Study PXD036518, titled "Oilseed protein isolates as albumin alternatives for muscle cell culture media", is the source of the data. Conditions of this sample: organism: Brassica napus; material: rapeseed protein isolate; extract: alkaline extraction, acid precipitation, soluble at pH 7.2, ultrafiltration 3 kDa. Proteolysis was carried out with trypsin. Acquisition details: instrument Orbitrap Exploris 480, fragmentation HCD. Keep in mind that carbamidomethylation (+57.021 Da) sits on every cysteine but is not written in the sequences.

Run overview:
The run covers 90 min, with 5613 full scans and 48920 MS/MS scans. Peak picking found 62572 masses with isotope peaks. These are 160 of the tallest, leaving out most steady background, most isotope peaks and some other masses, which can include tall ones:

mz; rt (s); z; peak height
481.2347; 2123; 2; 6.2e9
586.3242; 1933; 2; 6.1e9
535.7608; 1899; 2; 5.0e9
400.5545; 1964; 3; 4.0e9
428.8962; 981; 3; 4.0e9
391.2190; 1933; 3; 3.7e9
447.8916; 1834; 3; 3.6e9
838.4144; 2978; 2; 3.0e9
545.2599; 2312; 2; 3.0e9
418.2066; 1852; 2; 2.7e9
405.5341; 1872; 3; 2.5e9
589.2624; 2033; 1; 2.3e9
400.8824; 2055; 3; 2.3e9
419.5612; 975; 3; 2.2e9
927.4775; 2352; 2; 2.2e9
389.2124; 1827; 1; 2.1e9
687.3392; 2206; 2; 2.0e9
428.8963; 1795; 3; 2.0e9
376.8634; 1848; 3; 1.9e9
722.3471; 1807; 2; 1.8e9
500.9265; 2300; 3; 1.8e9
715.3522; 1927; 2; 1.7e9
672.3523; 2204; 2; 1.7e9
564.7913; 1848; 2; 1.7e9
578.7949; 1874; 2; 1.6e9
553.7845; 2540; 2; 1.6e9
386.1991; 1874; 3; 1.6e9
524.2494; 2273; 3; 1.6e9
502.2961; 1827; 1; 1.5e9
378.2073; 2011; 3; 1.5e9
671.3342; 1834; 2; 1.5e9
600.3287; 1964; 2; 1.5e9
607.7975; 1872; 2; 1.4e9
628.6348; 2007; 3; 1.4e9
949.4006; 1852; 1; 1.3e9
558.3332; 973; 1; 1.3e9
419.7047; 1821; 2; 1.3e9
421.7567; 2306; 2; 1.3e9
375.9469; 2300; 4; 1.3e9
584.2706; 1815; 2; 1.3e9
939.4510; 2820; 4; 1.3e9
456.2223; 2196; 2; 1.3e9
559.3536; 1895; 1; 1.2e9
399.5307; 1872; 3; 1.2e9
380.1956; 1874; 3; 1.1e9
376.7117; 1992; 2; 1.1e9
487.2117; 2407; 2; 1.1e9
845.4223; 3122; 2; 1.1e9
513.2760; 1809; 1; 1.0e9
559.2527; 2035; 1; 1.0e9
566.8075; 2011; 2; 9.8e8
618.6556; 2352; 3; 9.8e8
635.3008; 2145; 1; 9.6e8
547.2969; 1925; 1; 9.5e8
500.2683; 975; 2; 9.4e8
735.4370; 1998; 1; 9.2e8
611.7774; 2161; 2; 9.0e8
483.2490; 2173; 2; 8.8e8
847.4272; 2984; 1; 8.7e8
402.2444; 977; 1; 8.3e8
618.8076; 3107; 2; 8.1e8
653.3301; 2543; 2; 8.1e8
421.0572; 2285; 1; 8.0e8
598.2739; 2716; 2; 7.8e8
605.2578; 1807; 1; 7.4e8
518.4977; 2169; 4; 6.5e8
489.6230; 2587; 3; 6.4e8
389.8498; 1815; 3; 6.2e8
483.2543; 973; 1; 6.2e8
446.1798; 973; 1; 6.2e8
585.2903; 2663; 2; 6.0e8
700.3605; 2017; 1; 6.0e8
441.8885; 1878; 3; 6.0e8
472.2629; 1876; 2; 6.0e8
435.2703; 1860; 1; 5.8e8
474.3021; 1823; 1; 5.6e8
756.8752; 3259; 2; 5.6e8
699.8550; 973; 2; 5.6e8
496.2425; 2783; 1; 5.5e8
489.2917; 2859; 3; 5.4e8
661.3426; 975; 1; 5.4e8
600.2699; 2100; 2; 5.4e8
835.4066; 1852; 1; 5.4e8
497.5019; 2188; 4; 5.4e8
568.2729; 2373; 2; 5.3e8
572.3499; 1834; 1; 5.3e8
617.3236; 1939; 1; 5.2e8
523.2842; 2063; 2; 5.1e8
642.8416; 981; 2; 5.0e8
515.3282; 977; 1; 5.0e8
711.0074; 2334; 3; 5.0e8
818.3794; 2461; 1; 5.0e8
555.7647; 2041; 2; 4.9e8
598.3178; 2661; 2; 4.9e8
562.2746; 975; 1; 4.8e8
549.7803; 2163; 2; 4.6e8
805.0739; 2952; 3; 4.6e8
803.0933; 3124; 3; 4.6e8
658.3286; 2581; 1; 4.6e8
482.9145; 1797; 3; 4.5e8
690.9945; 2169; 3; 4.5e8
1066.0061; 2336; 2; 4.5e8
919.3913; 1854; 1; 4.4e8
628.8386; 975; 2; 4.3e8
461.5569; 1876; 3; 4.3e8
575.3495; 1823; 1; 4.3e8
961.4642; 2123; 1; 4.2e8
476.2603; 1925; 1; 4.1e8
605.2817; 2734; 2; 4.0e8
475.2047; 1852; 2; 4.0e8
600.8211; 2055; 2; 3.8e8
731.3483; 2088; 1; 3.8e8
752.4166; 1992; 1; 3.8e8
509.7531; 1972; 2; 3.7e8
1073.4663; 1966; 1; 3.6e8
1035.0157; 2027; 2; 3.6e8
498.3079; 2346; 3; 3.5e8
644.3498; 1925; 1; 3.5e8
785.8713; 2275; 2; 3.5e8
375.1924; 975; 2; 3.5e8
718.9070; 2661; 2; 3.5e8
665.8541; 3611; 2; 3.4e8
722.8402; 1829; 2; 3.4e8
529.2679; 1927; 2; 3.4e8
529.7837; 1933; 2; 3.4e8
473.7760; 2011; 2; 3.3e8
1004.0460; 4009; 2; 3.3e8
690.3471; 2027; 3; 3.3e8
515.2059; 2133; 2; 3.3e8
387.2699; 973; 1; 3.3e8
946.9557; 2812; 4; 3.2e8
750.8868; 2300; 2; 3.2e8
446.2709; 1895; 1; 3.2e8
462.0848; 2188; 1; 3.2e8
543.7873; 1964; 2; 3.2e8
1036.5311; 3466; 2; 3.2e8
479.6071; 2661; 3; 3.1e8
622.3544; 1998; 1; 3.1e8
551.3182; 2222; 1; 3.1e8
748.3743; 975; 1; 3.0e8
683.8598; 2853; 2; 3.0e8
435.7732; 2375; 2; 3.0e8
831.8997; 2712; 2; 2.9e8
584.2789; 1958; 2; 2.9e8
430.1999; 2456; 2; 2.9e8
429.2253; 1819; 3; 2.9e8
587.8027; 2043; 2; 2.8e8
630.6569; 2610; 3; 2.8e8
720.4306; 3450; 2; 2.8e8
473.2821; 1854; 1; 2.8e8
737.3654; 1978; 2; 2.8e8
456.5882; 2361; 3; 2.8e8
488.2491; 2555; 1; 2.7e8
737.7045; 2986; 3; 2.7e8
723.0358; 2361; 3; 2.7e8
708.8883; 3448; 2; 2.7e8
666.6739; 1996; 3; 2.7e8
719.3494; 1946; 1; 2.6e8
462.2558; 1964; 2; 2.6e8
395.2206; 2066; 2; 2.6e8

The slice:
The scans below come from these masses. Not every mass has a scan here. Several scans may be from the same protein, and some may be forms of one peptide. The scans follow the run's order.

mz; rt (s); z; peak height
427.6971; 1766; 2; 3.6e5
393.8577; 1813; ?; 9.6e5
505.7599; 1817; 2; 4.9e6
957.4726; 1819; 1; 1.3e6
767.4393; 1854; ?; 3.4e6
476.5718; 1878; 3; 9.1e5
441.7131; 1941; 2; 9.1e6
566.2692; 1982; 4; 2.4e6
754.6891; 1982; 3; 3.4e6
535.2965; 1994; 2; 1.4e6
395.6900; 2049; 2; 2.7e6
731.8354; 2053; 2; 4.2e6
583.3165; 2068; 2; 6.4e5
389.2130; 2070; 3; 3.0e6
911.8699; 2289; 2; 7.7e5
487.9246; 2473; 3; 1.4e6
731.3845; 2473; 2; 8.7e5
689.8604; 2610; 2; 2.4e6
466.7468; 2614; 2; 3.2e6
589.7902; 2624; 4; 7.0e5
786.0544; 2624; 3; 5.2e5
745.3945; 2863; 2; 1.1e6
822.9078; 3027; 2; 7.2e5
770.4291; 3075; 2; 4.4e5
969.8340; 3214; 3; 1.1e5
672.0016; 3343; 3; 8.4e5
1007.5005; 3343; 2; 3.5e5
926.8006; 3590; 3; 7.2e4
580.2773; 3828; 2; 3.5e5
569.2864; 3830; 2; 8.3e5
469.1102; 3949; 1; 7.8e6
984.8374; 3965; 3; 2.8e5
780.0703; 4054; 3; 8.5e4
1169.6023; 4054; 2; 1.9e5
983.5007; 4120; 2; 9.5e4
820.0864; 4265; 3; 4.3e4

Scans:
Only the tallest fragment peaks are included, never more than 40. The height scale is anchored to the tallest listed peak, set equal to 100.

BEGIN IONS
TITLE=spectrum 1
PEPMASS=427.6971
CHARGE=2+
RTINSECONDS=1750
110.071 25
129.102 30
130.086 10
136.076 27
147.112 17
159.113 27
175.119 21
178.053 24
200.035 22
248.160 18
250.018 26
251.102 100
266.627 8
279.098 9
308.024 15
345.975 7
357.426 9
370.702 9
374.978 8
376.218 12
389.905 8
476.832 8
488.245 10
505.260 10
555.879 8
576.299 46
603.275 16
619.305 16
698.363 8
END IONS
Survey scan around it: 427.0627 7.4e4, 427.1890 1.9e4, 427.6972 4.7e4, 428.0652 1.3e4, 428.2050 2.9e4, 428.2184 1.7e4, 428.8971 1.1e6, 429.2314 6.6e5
Assignments:
147.112  y1
248.160  y2
376.218  y3
505.260  y4
576.299  y5
279.098  b2
129.102  y1-H2O
130.086  y1-NH3
251.102  a2
136.076  Y immonium
Proposed peptides:
1) DYAEQTK (0.95)
Protein: hypothetical protein (DARMORV10_A09P21040.1, A0A816NXP4)

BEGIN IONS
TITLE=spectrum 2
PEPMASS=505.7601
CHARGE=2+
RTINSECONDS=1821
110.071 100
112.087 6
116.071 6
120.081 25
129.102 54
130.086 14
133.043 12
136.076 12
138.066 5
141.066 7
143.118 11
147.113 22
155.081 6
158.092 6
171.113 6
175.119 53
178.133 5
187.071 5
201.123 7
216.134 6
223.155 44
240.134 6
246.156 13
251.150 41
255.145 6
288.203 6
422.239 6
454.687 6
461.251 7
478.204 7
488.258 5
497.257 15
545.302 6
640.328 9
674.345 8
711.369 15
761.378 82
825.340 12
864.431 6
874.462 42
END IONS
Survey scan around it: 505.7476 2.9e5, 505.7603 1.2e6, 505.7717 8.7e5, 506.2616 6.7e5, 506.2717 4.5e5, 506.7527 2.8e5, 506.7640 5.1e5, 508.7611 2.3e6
Assignments:
147.113  y1
640.328  y5
711.369  y6
187.071  b2
129.102  y1-H2O
130.086  y1-NH3
497.257  p-NH3 2+
136.076  Y immonium
Proposed peptides:
1) ADLAYDSKK (0.85)
Protein: hypothetical protein (DARMORV10_A09P21040.1, A0A816NXP4)
Probable co-eluting peptide: HLSEEAVAR (2+, m/z 506.26): y1 175.119, y2 246.156, b2 251.150, y5 545.302, y6 674.345, y7 761.378, y8 874.462

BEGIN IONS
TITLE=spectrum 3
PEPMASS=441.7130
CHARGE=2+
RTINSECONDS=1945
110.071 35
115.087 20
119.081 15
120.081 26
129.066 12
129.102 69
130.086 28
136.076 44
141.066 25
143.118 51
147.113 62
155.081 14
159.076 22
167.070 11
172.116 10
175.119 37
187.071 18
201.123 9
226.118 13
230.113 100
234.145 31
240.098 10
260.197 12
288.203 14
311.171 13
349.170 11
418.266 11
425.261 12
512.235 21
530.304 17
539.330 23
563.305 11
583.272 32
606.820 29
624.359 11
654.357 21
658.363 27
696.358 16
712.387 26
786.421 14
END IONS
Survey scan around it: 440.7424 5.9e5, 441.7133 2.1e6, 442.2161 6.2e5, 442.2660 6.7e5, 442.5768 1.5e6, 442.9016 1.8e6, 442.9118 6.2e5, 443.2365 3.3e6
Relative to scan 2, the neutral mass is about 128.09 Da lighter. Shared peaks include that scan's b2 and y1. Shifted by that mass: scan 2's y5 to 512.235 (y4 here), y6 to 583.272 (y5 here).
Assignments:
147.113  y1
234.145  y2
349.170  y3
512.235  y4
583.272  y5
696.358  y6
187.071  b2
129.102  y1-H2O
130.086  y1-NH3
159.076  a2
136.076  Y immonium
Proposed peptides:
1) ADLAYDSK (0.99)
Protein: hypothetical protein (DARMORV10_A09P21040.1, A0A816NXP4)

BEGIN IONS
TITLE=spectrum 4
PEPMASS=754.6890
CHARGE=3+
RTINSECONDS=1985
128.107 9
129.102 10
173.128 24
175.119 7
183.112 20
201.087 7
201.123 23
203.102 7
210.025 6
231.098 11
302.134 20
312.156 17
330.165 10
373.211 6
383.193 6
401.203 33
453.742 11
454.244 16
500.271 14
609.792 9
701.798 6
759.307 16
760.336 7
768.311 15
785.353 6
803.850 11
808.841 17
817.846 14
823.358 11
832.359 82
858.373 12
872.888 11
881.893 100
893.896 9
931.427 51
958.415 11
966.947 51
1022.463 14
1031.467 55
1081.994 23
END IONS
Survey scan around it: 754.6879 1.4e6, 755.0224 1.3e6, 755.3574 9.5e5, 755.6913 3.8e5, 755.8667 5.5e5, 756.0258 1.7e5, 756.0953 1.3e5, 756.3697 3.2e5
Assignments:
609.792  y10 2+
760.336  y13 2+
803.850  y14 2+
832.359  y15 2+
881.893  y16 2+
931.427  y17 2+
966.947  y18 2+
1031.467  y19 2+
1081.994  y20 2+
201.123  b2
330.165  b3
401.203  b4
500.271  b5
129.102  y1-H2O
823.358  y15-H2O 2+
872.888  y16-H2O 2+
1022.463  y19-H2O 2+
183.112  b2-H2O
312.156  b3-H2O
383.193  b4-H2O
173.128  a2
373.211  a4
201.087  internal EA
203.102  internal TE-CO
231.098  internal TE
302.134  internal TEA
Proposed peptides:
1) VTEAVVGSGEDEDRARDDVDK (0.90)
Protein: hypothetical protein (DARMORV10_A09P21040.1, A0A816NXP4)

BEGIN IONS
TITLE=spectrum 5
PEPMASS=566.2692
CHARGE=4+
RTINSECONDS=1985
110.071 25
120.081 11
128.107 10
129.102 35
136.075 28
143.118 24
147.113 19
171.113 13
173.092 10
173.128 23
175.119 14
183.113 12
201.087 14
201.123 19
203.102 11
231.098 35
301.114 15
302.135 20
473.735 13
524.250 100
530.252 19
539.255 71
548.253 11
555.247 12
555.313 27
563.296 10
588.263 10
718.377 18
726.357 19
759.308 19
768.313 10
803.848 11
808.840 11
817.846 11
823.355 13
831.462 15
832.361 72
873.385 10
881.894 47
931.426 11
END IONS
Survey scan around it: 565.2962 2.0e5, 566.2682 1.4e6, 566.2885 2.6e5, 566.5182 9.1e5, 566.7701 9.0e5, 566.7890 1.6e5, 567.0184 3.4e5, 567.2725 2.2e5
Same neutral mass as scan 4, at another charge and at about the same time. Shared peaks include scan 4's b2, y14 2+, y15 2+, y16 2+ and y17 2+.
Assignments:
147.113  y1
803.848  y14 2+
832.361  y15 2+
555.247  y15 3+
881.894  y16 2+
588.263  y16 3+
931.426  y17 2+
201.123  b2
129.102  y1-H2O
823.355  y15-H2O 2+
873.385  y16-NH3 2+
183.113  b2-H2O
173.128  a2
302.135  internal TEA
Proposed peptides:
1) VTEAVVGSGEDEDRARDDVDK (0.90)
Protein: hypothetical protein (DARMORV10_A09P21040.1, A0A816NXP4)

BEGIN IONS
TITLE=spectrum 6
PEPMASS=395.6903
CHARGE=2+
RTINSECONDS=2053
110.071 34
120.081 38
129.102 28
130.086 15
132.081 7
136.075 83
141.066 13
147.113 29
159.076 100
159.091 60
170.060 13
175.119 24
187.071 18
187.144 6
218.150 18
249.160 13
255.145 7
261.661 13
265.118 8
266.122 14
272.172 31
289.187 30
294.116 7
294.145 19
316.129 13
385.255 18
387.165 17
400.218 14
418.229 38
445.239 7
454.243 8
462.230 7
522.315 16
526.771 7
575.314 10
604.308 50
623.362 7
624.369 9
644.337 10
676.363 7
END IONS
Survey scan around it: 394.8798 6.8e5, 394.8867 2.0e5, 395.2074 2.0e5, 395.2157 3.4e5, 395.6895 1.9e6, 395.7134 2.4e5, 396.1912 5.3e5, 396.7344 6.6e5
Assignments:
147.113  y1
218.150  y2
289.187  y3
418.229  y4
604.308  y5
187.071  b2
129.102  y1-H2O
130.086  y1-NH3
400.218  y4-H2O
294.145  y5-NH3 2+
159.076  a2
316.129  internal WE
387.165  internal AWE
159.091  W immonium
Proposed peptides:
1) DAWEAAK (0.99)
Protein: hypothetical protein (DARMORV10_A09P21040.1, A0A816NXP4)

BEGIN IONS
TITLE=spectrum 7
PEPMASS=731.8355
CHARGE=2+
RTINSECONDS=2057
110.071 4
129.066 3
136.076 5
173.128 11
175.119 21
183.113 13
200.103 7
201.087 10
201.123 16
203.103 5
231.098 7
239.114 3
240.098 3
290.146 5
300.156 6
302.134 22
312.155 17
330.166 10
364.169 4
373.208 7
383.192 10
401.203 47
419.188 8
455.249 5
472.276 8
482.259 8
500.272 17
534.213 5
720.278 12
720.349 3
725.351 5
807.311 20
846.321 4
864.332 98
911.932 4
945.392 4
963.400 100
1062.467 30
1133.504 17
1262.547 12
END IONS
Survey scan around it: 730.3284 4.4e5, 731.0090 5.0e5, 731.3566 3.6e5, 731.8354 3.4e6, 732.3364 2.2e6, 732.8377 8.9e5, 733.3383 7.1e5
Against scan 4, this peptide measures about 799.39 Da lighter. Shared peaks include that scan's b2, b3, b4 and b5.
Assignments:
175.119  y1
290.146  y2
419.188  y3
534.213  y4
720.278  y6
807.311  y7
864.332  y8
963.400  y9
1062.467  y10
1133.504  y11
1262.547  y12
201.123  b2
330.166  b3
401.203  b4
500.272  b5
846.321  y8-H2O
945.392  y9-H2O
183.113  b2-H2O
312.155  b3-H2O
383.192  b4-H2O
482.259  b5-H2O
173.128  a2
373.208  a4
472.276  a5
201.087  internal EA
203.103  internal TE-CO
231.098  internal TE
300.156  internal EAV
302.134  internal TEA
Proposed peptides:
1) VTEAVVGSGEDEDR (0.99)
Protein: hypothetical protein (DARMORV10_A09P21040.1, A0A816NXP4)

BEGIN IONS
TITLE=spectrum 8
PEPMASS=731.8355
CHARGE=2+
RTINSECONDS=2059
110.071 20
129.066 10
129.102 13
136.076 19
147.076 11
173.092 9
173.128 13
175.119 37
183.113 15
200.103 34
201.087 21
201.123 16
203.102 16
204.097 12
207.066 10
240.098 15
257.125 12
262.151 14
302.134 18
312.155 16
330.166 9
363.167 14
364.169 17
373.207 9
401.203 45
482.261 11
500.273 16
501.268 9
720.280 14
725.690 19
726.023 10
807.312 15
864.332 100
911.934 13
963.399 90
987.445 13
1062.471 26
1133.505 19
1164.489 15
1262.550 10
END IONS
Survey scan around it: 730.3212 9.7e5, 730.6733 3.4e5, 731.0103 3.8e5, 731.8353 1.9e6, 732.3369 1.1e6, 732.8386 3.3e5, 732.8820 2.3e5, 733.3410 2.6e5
Same precursor as scan 7 and at about the same time. Recurring here: that scan's y1, y6, y7, y8, y9, y10, y11 and y12.
Assignments:
175.119  y1
720.280  y6
807.312  y7
864.332  y8
963.399  y9
1062.471  y10
1133.505  y11
1262.550  y12
201.123  b2
330.166  b3
401.203  b4
500.273  b5
183.113  b2-H2O
312.155  b3-H2O
482.261  b5-H2O
173.128  a2
373.207  a4
173.092  internal EA-CO
201.087  internal EA
302.134  internal TEA
Proposed peptides:
1) VTEAVVGSGEDEDR (0.99)
Protein: hypothetical protein (DARMORV10_A09P21040.1, A0A816NXP4)

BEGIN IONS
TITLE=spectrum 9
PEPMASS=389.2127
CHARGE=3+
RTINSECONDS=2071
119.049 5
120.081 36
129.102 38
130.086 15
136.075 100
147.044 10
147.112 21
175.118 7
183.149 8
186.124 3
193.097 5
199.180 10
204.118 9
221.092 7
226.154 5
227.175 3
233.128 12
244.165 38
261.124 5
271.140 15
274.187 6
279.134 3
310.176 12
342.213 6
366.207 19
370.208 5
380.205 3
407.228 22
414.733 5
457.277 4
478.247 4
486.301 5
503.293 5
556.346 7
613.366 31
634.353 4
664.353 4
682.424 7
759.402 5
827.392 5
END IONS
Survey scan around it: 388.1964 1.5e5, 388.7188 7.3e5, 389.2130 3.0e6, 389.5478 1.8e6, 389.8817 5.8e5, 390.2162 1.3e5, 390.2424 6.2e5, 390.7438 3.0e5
Assignments:
147.112  y1
310.176  y2
407.228  y3
204.118  y3 2+
827.392  y7
478.247  y8 2+
759.402  b7
380.205  b7 2+
129.102  y1-H2O
130.086  y1-NH3
183.149  a2
233.128  internal PY-CO
261.124  internal PY
120.081  F immonium
136.075  Y immonium
Proposed peptides:
1) PLKESGFPYK (0.99)
Protein: hypothetical protein (DARMORV10_C02P17020.1, A0A816KCL7)

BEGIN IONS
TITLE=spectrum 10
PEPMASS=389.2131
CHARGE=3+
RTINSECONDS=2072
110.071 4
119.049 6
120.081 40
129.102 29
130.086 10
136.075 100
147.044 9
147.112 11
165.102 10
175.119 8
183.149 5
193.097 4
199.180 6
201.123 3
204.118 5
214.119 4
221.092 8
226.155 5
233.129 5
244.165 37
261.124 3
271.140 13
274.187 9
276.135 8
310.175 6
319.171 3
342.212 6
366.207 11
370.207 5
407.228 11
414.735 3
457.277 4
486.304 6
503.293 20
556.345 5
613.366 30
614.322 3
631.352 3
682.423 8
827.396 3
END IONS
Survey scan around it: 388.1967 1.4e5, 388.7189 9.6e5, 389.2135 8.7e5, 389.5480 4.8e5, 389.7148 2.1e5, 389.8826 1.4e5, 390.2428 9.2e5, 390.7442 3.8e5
Assignments:
147.112  y1
310.175  y2
407.228  y3
204.118  y3 2+
827.396  y7
129.102  y1-H2O
130.086  y1-NH3
183.149  a2
233.129  internal PY-CO
261.124  internal PY
120.081  F immonium
136.075  Y immonium
Proposed peptides:
1) PLKESGFPYK (0.45)
2) KM[Oxidation]PRYMVPK (0.15)
Different peptides fit this precursor.
Protein: hypothetical protein (DARMORV10_C02P17020.1, A0A816KCL7), if the peptide is right

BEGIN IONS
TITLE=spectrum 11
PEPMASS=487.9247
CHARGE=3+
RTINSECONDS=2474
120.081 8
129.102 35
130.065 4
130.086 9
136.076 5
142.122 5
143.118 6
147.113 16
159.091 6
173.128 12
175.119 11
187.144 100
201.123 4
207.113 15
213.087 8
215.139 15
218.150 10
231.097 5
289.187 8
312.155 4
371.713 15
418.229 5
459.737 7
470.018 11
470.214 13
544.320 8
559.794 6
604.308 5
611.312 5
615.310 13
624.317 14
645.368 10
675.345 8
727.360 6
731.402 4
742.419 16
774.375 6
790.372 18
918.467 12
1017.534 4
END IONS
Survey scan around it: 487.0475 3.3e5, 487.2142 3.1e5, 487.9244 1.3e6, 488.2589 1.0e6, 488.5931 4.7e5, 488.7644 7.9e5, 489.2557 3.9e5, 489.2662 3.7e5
Compared with scan 6, the neutral mass is about 671.39 Da heavier. Shared peaks include scan 6's y1, y2, y3, y4 and y5.
Assignments:
147.113  y1
218.150  y2
289.187  y3
418.229  y4
604.308  y5
675.345  y6
790.372  y7
918.467  y8
459.737  y8 2+
1017.534  y9
559.794  y10 2+
624.317  y11 2+
215.139  b2
129.102  y1-H2O
130.086  y1-NH3
201.123  y2-NH3
615.310  y11-H2O 2+
187.144  a2
213.087  internal ET-H2O
231.097  internal ET
159.091  W immonium
Proposed peptides:
1) TIETVKDAWEAAK (0.99)
Protein: hypothetical protein (DARMORV10_A09P21040.1, A0A816NXP4)

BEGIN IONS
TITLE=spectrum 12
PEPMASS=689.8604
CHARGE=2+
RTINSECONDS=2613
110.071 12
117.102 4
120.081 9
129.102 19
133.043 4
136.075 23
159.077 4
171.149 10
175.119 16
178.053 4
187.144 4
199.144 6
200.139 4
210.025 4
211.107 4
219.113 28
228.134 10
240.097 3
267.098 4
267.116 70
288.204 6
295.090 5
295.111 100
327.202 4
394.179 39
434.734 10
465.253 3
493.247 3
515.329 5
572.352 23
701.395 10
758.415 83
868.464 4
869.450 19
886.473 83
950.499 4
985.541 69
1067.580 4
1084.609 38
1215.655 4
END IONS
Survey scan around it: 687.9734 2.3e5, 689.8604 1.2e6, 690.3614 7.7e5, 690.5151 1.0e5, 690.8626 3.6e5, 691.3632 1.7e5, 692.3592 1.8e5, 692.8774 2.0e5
Assignments:
175.119  y1
288.204  y2
515.329  y5
572.352  y6
701.395  y7
758.415  y8
886.473  y9
985.541  y10
1084.609  y11
1215.655  y12
295.111  b2
394.179  b3
493.247  b4
868.464  y9-H2O
869.450  y9-NH3
434.734  y9-H2O 2+
1067.580  y11-NH3
267.116  a2
465.253  a4
171.149  internal VV-CO
199.144  internal VV
200.139  internal VQ-CO
228.134  internal VQ
327.202  internal VVQ
136.075  Y immonium
Proposed peptides:
1) YMVVQGEGGAVIR (0.99)
Protein: a variant or close relative of Profilin (HID58_073974, A0ABQ7YH67)

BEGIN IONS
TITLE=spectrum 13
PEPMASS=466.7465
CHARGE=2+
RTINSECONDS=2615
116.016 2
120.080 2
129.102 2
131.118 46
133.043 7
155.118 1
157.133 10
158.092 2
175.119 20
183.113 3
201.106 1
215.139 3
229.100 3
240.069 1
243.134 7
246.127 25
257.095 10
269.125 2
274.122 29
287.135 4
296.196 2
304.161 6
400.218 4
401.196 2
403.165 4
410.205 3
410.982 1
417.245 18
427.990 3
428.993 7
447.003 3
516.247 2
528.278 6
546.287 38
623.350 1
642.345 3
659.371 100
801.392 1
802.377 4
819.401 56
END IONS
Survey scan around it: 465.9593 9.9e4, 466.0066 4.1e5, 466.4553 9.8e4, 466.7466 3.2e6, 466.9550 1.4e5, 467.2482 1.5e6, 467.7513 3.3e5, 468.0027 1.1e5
Assignments:
175.119  y1
304.161  y2
417.245  y3
546.287  y4
659.371  y5
819.401  y6
410.205  y6 2+
274.122  b2
516.247  b4
158.092  y1-NH3
287.135  y2-NH3
400.218  y3-NH3
528.278  y4-H2O
642.345  y5-NH3
801.392  y6-H2O
802.377  y6-NH3
401.196  y6-H2O 2+
246.127  a2
215.139  internal LE-CO
243.134  internal LE
403.165  internal CLE
133.043  C(cam) immonium
Proposed peptides:
1) LCLELER (0.50)
2) LCLEIER (0.50)
These differ only by I and L, which have the same mass.
Protein: hypothetical protein (DARMORV10_C02P17020.1, A0A816KCL7)

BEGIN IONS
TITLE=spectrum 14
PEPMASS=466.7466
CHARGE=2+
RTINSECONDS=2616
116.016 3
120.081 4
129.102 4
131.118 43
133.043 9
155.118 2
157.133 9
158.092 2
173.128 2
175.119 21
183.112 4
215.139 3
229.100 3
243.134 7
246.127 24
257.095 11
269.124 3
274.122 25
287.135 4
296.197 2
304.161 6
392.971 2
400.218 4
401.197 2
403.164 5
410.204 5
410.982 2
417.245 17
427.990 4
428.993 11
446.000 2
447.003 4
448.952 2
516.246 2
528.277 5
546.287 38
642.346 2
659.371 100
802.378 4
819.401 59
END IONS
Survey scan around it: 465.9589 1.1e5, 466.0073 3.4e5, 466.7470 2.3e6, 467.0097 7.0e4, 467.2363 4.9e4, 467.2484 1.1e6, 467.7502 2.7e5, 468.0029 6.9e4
Assignments:
175.119  y1
304.161  y2
417.245  y3
546.287  y4
659.371  y5
819.401  y6
410.204  y6 2+
274.122  b2
516.246  b4
158.092  y1-NH3
287.135  y2-NH3
400.218  y3-NH3
528.277  y4-H2O
642.346  y5-NH3
802.378  y6-NH3
401.197  y6-H2O 2+
246.127  a2
215.139  internal LE-CO
243.134  internal LE
403.164  internal CLE
133.043  C(cam) immonium
Proposed peptides:
1) LCLELER (0.50)
2) LCLEIER (0.50)
These differ only by I and L, which have the same mass.
Protein: hypothetical protein (DARMORV10_C02P17020.1, A0A816KCL7)

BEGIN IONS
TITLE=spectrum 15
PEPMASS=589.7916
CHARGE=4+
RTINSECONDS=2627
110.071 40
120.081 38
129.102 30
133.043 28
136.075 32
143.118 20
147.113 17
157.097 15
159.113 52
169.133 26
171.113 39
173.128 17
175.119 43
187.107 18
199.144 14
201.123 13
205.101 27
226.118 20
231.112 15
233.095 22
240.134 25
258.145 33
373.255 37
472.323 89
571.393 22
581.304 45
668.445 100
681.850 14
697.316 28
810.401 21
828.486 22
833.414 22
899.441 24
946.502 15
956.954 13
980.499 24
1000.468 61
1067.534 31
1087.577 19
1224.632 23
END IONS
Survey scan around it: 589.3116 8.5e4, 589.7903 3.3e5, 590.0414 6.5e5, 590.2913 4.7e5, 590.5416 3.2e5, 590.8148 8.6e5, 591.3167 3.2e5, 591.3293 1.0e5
Assignments:
175.119  y1
373.255  y3
472.323  y4
571.393  y5
668.445  y6
1087.577  y9
1224.632  y10
899.441  y14 2+
956.954  y15 2+
1000.468  y16 2+
171.113  b2
258.145  b3
240.134  b3-H2O
143.118  a2
159.113  internal SV-CO
187.107  internal SV
199.144  internal VV
110.071  H immonium
133.043  C(cam) immonium
136.075  Y immonium
Proposed peptides:
1) LGSVSDYCLHHCVCPVVVVR (0.95)
Protein: hypothetical protein (DARMORV10_C02P17020.1, A0A816KCL7)

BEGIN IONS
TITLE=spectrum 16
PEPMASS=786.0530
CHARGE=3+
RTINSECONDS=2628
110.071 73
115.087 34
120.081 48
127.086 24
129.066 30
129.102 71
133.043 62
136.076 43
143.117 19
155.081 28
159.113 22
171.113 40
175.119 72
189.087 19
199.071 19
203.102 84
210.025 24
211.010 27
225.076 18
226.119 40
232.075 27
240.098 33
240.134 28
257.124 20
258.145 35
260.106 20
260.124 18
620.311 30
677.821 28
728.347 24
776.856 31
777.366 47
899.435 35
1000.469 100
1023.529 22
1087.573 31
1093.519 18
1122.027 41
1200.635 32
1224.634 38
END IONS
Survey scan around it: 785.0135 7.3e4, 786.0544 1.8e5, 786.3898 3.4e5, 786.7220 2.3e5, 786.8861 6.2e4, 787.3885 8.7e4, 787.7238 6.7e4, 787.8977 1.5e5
Same neutral mass as scan 15, at another charge and at about the same time. The peaks in common include that scan's b2, b3, y1, y9, y10, y14 2+ and y16 2+.
Assignments:
175.119  y1
1087.573  y9
1224.634  y10
899.435  y14 2+
1000.469  y16 2+
1093.519  y18 2+
1122.027  y19 2+
171.113  b2
258.145  b3
240.134  b3-H2O
143.117  a2
110.071  H immonium
133.043  C(cam) immonium
136.076  Y immonium
Proposed peptides:
1) LGSVSDYCLHHCVCPVVVVR (0.85)
Protein: hypothetical protein (DARMORV10_C02P17020.1, A0A816KCL7)

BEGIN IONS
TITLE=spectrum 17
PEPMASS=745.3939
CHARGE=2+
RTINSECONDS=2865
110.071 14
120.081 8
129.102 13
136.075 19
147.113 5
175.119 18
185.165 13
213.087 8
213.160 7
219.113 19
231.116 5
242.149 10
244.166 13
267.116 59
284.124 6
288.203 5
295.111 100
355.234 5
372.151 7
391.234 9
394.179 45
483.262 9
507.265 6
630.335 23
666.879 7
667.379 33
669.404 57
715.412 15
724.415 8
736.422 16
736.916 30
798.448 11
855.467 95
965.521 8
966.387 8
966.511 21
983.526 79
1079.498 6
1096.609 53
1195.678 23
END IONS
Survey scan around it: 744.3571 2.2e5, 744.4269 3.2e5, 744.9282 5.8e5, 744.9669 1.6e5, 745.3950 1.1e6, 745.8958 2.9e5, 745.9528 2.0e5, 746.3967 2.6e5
Assignments:
175.119  y1
288.203  y2
669.404  y6
798.448  y7
855.467  y8
983.526  y9
1096.609  y10
1195.678  y11
295.111  b2
394.179  b3
507.265  b4
965.521  y9-H2O
483.262  y9-H2O 2+
267.116  a2
185.165  internal VI-CO
213.160  internal VI
231.116  internal MV
242.149  internal IQ
284.124  internal GEP
136.075  Y immonium
Proposed peptides:
1) YMVIQGEPNAVIR (0.99)
Protein: Profilin (HID58_073974, A0ABQ7YH67)

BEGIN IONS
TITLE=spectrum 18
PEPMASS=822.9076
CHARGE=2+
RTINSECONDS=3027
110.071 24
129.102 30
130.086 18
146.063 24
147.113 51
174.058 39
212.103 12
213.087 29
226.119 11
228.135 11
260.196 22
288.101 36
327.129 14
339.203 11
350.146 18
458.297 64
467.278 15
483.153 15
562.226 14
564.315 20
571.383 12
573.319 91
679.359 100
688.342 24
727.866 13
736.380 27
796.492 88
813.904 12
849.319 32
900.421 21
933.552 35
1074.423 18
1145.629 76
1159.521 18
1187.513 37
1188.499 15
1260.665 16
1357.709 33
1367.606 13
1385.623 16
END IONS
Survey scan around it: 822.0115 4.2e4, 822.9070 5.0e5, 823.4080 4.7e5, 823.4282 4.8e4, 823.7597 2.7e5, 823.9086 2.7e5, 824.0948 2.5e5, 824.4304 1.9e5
Assignments:
147.113  y1
260.196  y2
458.297  y4
571.383  y5
796.492  y7
933.552  y8
467.278  y8 2+
1145.629  y10
573.319  y10 2+
1260.665  y11
1357.709  y12
679.359  y12 2+
736.380  y13 2+
174.058  b1
288.101  b2
849.319  b7
1074.423  b9
1187.513  b10
1385.623  b12
129.102  y1-H2O
130.086  y1-NH3
564.315  y10-H2O 2+
727.866  y13-NH3 2+
483.153  b4-NH3
1367.606  b12-H2O
146.063  a1
1159.521  a10
813.904  p-H2O 2+
212.103  internal NP
213.087  internal PD
226.119  internal PQ
327.129  internal NPD
339.203  internal PQL
350.146  internal PDH
562.226  internal PDPDH
688.342  internal PDHPQL
110.071  H immonium
Proposed peptides:
1) [Acetyl]-MNPDPDHPQLPTIK (0.99)
Protein: hypothetical protein (DARMORV10_C02P17020.1, A0A816KCL7)

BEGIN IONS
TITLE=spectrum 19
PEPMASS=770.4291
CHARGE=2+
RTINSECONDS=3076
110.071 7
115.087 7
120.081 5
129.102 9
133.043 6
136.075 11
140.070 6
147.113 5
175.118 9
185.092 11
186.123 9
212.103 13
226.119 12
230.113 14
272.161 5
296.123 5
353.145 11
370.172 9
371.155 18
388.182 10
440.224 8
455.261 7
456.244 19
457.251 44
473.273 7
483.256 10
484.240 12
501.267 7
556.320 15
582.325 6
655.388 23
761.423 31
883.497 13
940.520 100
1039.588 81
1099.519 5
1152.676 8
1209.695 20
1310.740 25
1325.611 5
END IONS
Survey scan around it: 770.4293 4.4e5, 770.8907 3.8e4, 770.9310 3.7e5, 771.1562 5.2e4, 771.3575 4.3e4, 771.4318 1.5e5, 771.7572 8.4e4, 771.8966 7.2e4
Assignments:
175.118  y1
457.251  y4
556.320  y5
655.388  y6
883.497  y8
940.520  y9
1039.588  y10
1152.676  y11
1209.695  y12
1310.740  y13
230.113  b2
388.182  b4
501.267  b5
440.224  y4-NH3
212.103  b2-H2O
370.172  b4-H2O
371.155  b4-NH3
483.256  b5-H2O
484.240  b5-NH3
582.325  b6-H2O
473.273  a5
761.423  p-H2O 2+
272.161  internal TGI
Proposed peptides:
1) QTTGIVGLDVVPNAR (0.99)
Protein: NADH dehydrogenase [ubiquinone] 1 alpha subcomplex subunit 5, mitochondrial (HID58_005271, A0ABQ8EB13)

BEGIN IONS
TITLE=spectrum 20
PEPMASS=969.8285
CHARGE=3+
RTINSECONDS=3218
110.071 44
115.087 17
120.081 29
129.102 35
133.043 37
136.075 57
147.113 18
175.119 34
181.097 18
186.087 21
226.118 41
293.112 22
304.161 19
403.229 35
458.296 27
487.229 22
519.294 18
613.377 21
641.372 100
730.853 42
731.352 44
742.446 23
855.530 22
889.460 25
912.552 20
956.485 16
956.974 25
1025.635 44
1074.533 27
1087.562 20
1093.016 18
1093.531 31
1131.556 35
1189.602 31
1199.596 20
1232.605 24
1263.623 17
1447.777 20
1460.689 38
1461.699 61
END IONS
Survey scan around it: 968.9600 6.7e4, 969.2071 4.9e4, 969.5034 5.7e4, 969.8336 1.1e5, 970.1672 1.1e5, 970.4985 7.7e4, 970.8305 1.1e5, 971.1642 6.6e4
Assignments:
175.119  y1
304.161  y2
403.229  y3
889.460  y7
1074.533  y9
1131.556  y10
1232.605  y11
1460.689  y13
730.853  y13 2+
742.446  b7
855.530  b8
912.552  b9
1025.635  b10
487.229  internal CNLV
133.043  C(cam) immonium
136.075  Y immonium
731.352  y13 2+ M+1
1461.699  y13 M+1
Proposed peptides:
1) KTTQALVIGIYEEPMTGGQCNLVVER isolated at M+1 (0.90)
Protein: Profilin (HID58_073974, A0ABQ7YH67)

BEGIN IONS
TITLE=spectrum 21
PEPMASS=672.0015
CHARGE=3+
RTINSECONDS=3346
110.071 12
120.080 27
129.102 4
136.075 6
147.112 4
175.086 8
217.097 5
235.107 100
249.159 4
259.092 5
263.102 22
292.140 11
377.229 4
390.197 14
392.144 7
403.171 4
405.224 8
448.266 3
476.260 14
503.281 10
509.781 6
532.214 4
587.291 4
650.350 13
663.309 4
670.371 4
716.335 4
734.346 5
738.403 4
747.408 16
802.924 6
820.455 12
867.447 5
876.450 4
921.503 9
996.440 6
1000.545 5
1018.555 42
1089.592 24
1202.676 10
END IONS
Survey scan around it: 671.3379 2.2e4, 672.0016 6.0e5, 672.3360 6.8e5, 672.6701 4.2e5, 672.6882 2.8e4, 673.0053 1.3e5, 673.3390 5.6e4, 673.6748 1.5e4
Assignments:
147.112  y1
390.197  y4
503.281  y5
650.350  y6
820.455  y8
921.503  y9
1018.555  y10
509.781  y10 2+
1089.592  y11
1202.676  y12
670.371  y13 2+
747.408  y15 2+
876.450  y17 2+
263.102  b2
392.144  b3
996.440  b9
129.102  y1-H2O
1000.545  y10-H2O
738.403  y15-H2O 2+
802.924  y16-H2O 2+
867.447  y17-H2O 2+
235.107  a2
259.092  internal EE
292.140  internal PGH
405.224  internal PGHL
476.260  internal PGHLA
110.071  H immonium
120.080  F immonium
Proposed peptides:
1) DFEEPGHLAPTGLFLGGEK (0.99)
Protein: a variant or close relative of Profilin (HID58_073974, A0ABQ7YH67)

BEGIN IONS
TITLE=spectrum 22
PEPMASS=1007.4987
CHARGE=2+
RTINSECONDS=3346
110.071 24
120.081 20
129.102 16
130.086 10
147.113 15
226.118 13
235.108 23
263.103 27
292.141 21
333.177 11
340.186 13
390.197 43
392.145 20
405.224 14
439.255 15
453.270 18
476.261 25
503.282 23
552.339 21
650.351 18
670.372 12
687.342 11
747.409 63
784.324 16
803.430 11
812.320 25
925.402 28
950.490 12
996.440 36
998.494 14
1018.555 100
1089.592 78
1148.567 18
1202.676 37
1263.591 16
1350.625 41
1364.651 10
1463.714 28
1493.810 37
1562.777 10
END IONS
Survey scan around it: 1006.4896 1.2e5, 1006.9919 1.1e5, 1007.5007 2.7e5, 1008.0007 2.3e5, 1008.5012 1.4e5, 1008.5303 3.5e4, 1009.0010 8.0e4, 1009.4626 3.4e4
The same neutral mass as scan 21, in a different charge state and at about the same time. Shared peaks include scan 21's y4, y5, y6, y10, y11, y12, y13 2+ and y15 2+.
Assignments:
147.113  y1
333.177  y3
390.197  y4
503.282  y5
650.351  y6
1018.555  y10
1089.592  y11
1202.676  y12
670.372  y13 2+
1493.810  y15
747.409  y15 2+
263.103  b2
392.145  b3
812.320  b7
925.402  b8
996.440  b9
1364.651  b13
129.102  y1-H2O
130.086  y1-NH3
803.430  y8-NH3
235.108  a2
784.324  a7
998.494  p-H2O 2+
292.141  internal PGH
405.224  internal PGHL
476.261  internal PGHLA
110.071  H immonium
120.081  F immonium
Proposed peptides:
1) DFEEPGHLAPTGLFLGGEK (0.99)
Protein: a variant or close relative of Profilin (HID58_073974, A0ABQ7YH67)

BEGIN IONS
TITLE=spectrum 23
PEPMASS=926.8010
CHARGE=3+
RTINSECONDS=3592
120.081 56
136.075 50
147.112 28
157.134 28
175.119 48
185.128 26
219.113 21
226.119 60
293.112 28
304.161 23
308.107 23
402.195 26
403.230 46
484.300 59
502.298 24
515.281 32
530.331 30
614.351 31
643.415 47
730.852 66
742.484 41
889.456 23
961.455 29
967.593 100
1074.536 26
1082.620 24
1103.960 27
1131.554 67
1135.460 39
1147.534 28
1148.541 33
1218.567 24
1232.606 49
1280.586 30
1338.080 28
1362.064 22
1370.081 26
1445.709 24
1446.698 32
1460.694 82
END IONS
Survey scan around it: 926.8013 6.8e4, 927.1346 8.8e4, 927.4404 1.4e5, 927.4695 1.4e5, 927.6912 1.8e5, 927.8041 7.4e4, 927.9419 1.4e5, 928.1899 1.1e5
Assignments:
175.119  y1
304.161  y2
403.230  y3
502.298  y4
889.456  y7
1074.536  y9
1131.554  y10
1232.606  y11
1460.694  y13
730.852  y13 2+
402.195  b4
515.281  b5
614.351  b6
136.075  Y immonium
Proposed peptides:
1) TTQALVIGIYEEPMTGGQCNLVVER (0.99)
Protein: Profilin (HID58_073974, A0ABQ7YH67)

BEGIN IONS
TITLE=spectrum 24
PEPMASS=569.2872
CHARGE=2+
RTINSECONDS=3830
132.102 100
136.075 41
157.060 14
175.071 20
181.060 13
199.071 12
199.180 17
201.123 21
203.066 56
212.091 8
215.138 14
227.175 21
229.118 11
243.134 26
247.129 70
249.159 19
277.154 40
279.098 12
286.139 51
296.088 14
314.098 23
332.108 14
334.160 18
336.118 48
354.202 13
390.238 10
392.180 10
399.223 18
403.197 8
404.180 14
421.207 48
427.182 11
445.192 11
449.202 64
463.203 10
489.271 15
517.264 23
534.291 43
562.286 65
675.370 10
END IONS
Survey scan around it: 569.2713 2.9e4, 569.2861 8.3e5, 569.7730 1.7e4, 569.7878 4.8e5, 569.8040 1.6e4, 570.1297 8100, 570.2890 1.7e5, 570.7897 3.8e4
Assignments:
132.102  y1
247.129  y2
334.160  y3
463.203  y4
286.139  b3
449.202  b4
562.286  b5
675.370  b6
229.118  y2-H2O
445.192  y4-H2O
421.207  a4
534.291  a5
175.071  internal SD-CO
199.180  internal LI-CO
203.066  internal SD
215.138  internal IE-CO
227.175  internal LI
243.134  internal IE
249.159  internal YL-CO
277.154  internal YL
279.098  internal DY
314.098  internal ESD-H2O
332.108  internal ESD
336.118  internal GDY
390.238  internal YLI
392.180  internal DYL
136.075  Y immonium
Proposed peptides:
1) LGDYLIESDL (0.99)
Protein: Profilin (HID58_073974, A0ABQ7YH67)

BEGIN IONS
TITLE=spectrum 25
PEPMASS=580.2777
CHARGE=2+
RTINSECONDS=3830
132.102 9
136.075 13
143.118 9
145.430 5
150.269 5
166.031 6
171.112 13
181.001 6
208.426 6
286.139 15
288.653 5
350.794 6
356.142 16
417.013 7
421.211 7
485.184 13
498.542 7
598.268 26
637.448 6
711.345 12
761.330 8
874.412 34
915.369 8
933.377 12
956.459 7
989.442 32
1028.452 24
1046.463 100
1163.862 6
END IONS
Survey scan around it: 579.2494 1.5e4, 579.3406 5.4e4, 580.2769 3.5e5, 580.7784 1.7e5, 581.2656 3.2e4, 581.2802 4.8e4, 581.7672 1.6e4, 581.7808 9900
Compared with scan 24, this peptide measures about 21.98 Da heavier. Recurring here: that scan's b3 and y1. Moved by the same mass: scan 24's y3 to 356.142, y4 to 485.184.
Assignments:
132.102  y1
356.142  y3
485.184  y4
598.268  y5
874.412  y7
989.442  y8
1046.463  y9
171.112  b2
286.139  b3
1028.452  b9
143.118  a2
136.075  Y immonium
Proposed peptides:
1) LGDYLIESDL + a sodium ion in place of a proton (+21.982 Da) (site open) (0.90)
Protein: Profilin (HID58_073974, A0ABQ7YH67)

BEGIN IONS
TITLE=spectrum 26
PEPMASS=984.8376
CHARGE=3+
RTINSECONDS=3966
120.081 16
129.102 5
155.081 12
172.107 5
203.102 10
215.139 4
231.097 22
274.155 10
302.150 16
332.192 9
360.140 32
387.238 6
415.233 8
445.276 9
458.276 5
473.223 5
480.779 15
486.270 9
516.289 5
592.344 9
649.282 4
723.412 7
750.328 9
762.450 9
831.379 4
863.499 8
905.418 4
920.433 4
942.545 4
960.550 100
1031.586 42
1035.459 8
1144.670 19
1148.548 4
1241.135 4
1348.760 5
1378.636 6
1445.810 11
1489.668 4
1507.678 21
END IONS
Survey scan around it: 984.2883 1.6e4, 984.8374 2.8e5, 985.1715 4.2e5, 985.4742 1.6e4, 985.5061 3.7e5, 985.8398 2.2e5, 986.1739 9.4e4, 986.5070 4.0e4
Assignments:
332.192  y4
445.276  y5
592.344  y6
762.450  y8
863.499  y9
960.550  y10
480.779  y10 2+
1031.586  y11
1144.670  y12
1348.760  y14
1445.810  y15
723.412  y15 2+
231.097  b2
360.140  b3
473.223  b4
1378.636  b12
1507.678  b13
831.379  b15 2+
129.102  y1-H2O
942.545  y10-H2O
1489.668  b13-H2O
203.102  a2
155.081  internal PG
215.139  internal IT
302.150  internal PGF
415.233  internal PGFL
486.270  internal PGFLA
120.081  F immonium
Proposed peptides:
1) TEEIN[Deamidated]GITKDFEEPGFLAPTGLFLGGAK (0.85)
Protein: a variant or close relative of Profilin (HID58_073974, A0ABQ7YH67)

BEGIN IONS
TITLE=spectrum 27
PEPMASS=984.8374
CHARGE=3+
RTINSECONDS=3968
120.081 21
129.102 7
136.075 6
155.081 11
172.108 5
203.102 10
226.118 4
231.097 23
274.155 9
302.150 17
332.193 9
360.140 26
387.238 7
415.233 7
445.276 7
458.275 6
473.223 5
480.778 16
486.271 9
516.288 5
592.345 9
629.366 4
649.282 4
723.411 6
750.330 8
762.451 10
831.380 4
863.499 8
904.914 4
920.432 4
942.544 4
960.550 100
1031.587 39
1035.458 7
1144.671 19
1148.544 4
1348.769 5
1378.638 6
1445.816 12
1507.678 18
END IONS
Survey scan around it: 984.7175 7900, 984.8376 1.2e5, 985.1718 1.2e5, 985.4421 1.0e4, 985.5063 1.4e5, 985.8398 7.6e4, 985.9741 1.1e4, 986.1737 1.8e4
Same precursor as scan 26 and at about the same time. The peaks in common include that scan's y9, y10, y10 2+, y11, y12, y14, y15 and y15 2+.
Assignments:
332.193  y4
445.276  y5
592.345  y6
762.451  y8
863.499  y9
960.550  y10
480.778  y10 2+
1031.587  y11
1144.671  y12
1348.769  y14
1445.816  y15
723.411  y15 2+
231.097  b2
360.140  b3
473.223  b4
1378.638  b12
1507.678  b13
831.380  b15 2+
904.914  b16 2+
129.102  y1-H2O
942.544  y10-H2O
203.102  a2
155.081  internal PG
302.150  internal PGF
415.233  internal PGFL
486.271  internal PGFLA
629.366  internal PTGLFL
120.081  F immonium
Proposed peptides:
1) TEEIN[Deamidated]GITKDFEEPGFLAPTGLFLGGAK (0.85)
Protein: a variant or close relative of Profilin (HID58_073974, A0ABQ7YH67)

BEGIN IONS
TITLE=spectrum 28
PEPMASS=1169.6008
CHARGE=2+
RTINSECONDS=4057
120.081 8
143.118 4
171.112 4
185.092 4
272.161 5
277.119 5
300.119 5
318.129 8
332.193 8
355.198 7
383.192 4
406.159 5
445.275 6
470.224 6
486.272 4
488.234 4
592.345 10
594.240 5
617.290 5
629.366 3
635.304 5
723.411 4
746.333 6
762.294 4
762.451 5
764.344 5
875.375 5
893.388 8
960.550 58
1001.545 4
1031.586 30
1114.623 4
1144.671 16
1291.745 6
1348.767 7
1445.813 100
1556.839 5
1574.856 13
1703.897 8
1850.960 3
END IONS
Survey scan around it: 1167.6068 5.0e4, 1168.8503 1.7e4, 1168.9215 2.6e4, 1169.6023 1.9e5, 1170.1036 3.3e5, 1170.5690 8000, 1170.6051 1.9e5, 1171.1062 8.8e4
Assignments:
332.193  y4
445.275  y5
592.345  y6
762.451  y8
960.550  y10
1031.586  y11
1144.671  y12
1291.745  y13
1348.767  y14
1445.813  y15
723.411  y15 2+
1574.856  y16
1703.897  y17
1850.960  y18
171.112  b2
272.161  b3
488.234  b5
635.304  b6
764.344  b7
893.388  b8
1556.839  y16-H2O
355.198  b4-H2O
470.224  b5-H2O
617.290  b6-H2O
746.333  b7-H2O
875.375  b8-H2O
143.118  a2
277.119  internal FE
300.119  internal TTD-H2O
318.129  internal TTD
406.159  internal FEE
486.272  internal PGFLA
629.366  internal PTGLFL
120.081  F immonium
Proposed peptides:
1) GITTDFEEPGFLAPTGLFLGGAK (0.99)
Protein: Profilin (HID58_073974, A0ABQ7YH67)

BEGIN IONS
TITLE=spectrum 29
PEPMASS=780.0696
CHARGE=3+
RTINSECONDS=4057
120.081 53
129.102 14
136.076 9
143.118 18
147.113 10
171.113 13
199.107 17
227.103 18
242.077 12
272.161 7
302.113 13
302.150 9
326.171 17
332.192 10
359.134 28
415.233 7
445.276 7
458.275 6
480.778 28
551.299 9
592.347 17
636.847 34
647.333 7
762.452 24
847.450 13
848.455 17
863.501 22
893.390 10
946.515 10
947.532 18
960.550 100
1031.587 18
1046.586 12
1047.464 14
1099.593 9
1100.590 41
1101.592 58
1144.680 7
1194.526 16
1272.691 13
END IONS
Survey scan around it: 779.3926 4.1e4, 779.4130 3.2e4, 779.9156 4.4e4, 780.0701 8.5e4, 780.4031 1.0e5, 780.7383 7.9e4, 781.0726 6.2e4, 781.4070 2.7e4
The same neutral mass as scan 28, in a different charge state and at about the same time. Recurring here: that scan's b8, y4, y5, y6, y8, y10, y11 and y12.
Assignments:
147.113  y1
332.192  y4
445.276  y5
592.347  y6
762.452  y8
863.501  y9
960.550  y10
480.778  y10 2+
1031.587  y11
1144.680  y12
171.113  b2
272.161  b3
893.390  b8
1047.464  b10
1194.526  b11
129.102  y1-H2O
143.118  a2
199.107  internal PT
227.103  internal EP
302.150  internal PGF
415.233  internal PGFL
120.081  F immonium
Proposed peptides:
1) GITTDFEEPGFLAPTGLFLGGAK (0.99)
Protein: Profilin (HID58_073974, A0ABQ7YH67)

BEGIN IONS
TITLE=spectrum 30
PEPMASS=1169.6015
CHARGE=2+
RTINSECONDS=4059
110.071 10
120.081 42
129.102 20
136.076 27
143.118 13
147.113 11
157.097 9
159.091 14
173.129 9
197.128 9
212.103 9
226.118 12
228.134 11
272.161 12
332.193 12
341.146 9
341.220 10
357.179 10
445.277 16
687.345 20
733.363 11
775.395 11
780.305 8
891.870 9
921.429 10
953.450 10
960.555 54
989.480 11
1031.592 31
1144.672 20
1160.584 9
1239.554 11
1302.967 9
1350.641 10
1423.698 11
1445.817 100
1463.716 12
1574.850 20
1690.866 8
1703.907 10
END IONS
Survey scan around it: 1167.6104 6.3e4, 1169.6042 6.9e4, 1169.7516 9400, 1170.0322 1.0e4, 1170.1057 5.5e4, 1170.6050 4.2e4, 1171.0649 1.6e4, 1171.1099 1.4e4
Same precursor as scan 28 and at about the same time. Recurring here: scan 28's y4, y5, y10, y11, y12, y15, y16 and y17.
Assignments:
147.113  y1
332.193  y4
445.277  y5
960.555  y10
1031.592  y11
1144.672  y12
1445.817  y15
1574.850  y16
1703.907  y17
272.161  b3
129.102  y1-H2O
143.118  a2
228.134  internal LGG
120.081  F immonium
Proposed peptides:
1) GITTDFEEPGFLAPTGLFLGGAK (0.90)
Protein: Profilin (HID58_073974, A0ABQ7YH67)

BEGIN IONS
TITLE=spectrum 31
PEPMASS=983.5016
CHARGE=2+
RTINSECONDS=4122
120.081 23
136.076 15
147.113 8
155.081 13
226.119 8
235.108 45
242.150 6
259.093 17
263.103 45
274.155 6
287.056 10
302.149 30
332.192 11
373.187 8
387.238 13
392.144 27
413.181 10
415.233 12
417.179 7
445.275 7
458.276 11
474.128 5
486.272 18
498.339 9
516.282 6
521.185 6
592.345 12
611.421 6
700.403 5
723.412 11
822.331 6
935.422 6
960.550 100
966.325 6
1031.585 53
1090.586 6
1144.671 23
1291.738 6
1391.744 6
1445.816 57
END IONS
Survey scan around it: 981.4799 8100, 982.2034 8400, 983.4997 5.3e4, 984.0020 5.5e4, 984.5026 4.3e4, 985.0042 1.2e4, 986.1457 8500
Relative to scan 29, the neutral mass is about 372.20 Da lighter. The peaks in common include that scan's y1, y4, y5, y6, y10, y11 and y12. Shifted by that mass: that scan's b8 to 521.185 (b4 here), b11 to 822.331 (b7 here).
Assignments:
147.113  y1
332.192  y4
445.275  y5
592.345  y6
960.550  y10
1031.585  y11
1144.671  y12
1291.738  y13
1445.816  y15
723.412  y15 2+
263.103  b2
392.144  b3
521.185  b4
822.331  b7
935.422  b8
235.108  a2
155.081  internal PG
259.093  internal EE
302.149  internal PGF
415.233  internal PGFL
486.272  internal PGFLA
516.282  internal PTGLF
120.081  F immonium
Proposed peptides:
1) DFEEPGFLAPTGLFLGGAK (0.99)
Protein: Profilin (HID58_073974, A0ABQ7YH67)

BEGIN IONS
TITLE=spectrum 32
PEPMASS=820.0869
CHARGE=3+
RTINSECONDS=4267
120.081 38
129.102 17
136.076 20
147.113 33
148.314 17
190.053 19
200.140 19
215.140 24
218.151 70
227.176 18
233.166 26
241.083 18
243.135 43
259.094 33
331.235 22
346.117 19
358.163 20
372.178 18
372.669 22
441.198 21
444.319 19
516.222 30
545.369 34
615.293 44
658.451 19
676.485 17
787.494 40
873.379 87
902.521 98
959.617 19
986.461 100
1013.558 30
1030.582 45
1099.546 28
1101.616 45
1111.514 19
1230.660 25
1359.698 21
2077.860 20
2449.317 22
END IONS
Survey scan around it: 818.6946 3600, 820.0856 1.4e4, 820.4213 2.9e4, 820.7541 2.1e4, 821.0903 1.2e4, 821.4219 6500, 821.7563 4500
Assignments:
147.113  y1
218.151  y2
331.235  y3
444.319  y4
545.369  y5
658.451  y6
787.494  y7
902.521  y8
1030.582  y9
1101.616  y10
1230.660  y11
1359.698  y12
516.222  b5
615.293  b6
873.379  b8
986.461  b9
1099.546  b10
129.102  y1-H2O
200.140  y2-H2O
1013.558  y9-NH3
215.140  internal LT
227.176  internal LI
241.083  internal EE-H2O
243.135  internal EL
259.094  internal EE
346.117  internal CGQ
358.163  internal VEE
372.178  internal EEL
Proposed peptides:
1) LGCGQVEELIEEAQDELTLIAK (0.99)
Protein: NADH dehydrogenase [ubiquinone] 1 alpha subcomplex subunit 5, mitochondrial (HID58_005271, A0ABQ8EB13)

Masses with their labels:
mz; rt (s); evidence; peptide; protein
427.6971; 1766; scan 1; DYAEQTK; hypothetical protein (A0A816NXP4)
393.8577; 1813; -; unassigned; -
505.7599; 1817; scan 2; ADLAYDSKK; hypothetical protein (A0A816NXP4)
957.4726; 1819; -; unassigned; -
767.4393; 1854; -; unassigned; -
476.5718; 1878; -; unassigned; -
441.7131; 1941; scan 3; ADLAYDSK; hypothetical protein (A0A816NXP4)
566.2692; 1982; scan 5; VTEAVVGSGEDEDRARDDVDK; hypothetical protein (A0A816NXP4)
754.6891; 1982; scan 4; VTEAVVGSGEDEDRARDDVDK; hypothetical protein (A0A816NXP4)
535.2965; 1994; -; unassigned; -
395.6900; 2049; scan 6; DAWEAAK; hypothetical protein (A0A816NXP4)
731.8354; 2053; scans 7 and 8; VTEAVVGSGEDEDR; hypothetical protein (A0A816NXP4)
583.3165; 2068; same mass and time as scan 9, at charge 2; PLKESGFPYK; hypothetical protein (A0A816KCL7)
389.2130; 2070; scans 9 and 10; PLKESGFPYK; hypothetical protein (A0A816KCL7)
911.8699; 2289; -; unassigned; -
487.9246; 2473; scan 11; TIETVKDAWEAAK; hypothetical protein (A0A816NXP4)
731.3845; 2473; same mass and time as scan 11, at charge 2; TIETVKDAWEAAK; hypothetical protein (A0A816NXP4)
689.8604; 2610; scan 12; YMVVQGEGGAVIR; a variant or close relative of Profilin (A0ABQ7YH67)
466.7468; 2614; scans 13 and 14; LCLELER (I or L uncertain); hypothetical protein (A0A816KCL7)
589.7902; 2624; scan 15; LGSVSDYCLHHCVCPVVVVR; hypothetical protein (A0A816KCL7)
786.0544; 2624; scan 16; LGSVSDYCLHHCVCPVVVVR; hypothetical protein (A0A816KCL7)
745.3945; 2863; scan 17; YMVIQGEPNAVIR; Profilin (A0ABQ7YH67)
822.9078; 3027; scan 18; [Acetyl]-MNPDPDHPQLPTIK; hypothetical protein (A0A816KCL7)
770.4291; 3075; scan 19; QTTGIVGLDVVPNAR; NADH dehydrogenase [ubiquinone] 1 alpha subcomplex subunit 5, mitochondrial (A0ABQ8EB13)
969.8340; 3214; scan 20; KTTQALVIGIYEEPMTGGQCNLVVER isolated at M+1; Profilin (A0ABQ7YH67)
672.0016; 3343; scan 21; DFEEPGHLAPTGLFLGGEK; a variant or close relative of Profilin (A0ABQ7YH67)
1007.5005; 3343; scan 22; DFEEPGHLAPTGLFLGGEK; a variant or close relative of Profilin (A0ABQ7YH67)
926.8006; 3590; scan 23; TTQALVIGIYEEPMTGGQCNLVVER; Profilin (A0ABQ7YH67)
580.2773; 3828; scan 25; LGDYLIESDL, carrying a sodium ion in place of a proton (+21.982 Da) at an undetermined site; Profilin (A0ABQ7YH67)
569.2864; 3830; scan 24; LGDYLIESDL; Profilin (A0ABQ7YH67)
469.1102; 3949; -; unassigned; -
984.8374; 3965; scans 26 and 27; TEEIN[Deamidated]GITKDFEEPGFLAPTGLFLGGAK; a variant or close relative of Profilin (A0ABQ7YH67)
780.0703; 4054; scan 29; GITTDFEEPGFLAPTGLFLGGAK; Profilin (A0ABQ7YH67)
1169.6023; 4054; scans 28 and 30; GITTDFEEPGFLAPTGLFLGGAK; Profilin (A0ABQ7YH67)
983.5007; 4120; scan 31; DFEEPGFLAPTGLFLGGAK; Profilin (A0ABQ7YH67)
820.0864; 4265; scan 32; LGCGQVEELIEEAQDELTLIAK; NADH dehydrogenase [ubiquinone] 1 alpha subcomplex subunit 5, mitochondrial (A0ABQ8EB13)

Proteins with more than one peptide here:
- Scans 1, 2, 3, 4, 5, 6, 7, 8 and 11: 7 peptides of hypothetical protein (DARMORV10_A09P21040.1, A0A816NXP4). These scans cover residues 67-75, 104-110, 256-268 and 274-294 of its 316 residues.
- Scans 9, 13, 14, 15, 16 and 18: 4 peptides of hypothetical protein (DARMORV10_C02P17020.1, A0A816KCL7). These scans cover residues 1-14, 124-133, 146-152 and 176-195 of its 239 residues. Scan 10 may belong here too.
- Scans 12, 17, 20, 21, 22, 23, 24, 25, 26, 27, 28, 29, 30 and 31: 9 peptides of Profilin (HID58_073974, A0ABQ7YH67) or of its close relatives.
- Scans 19 and 32: 2 peptides of NADH dehydrogenase [ubiquinone] 1 alpha subcomplex subunit 5, mitochondrial (HID58_005271, A0ABQ8EB13). These scans cover residues 16-30 and 81-102 of its 192 residues.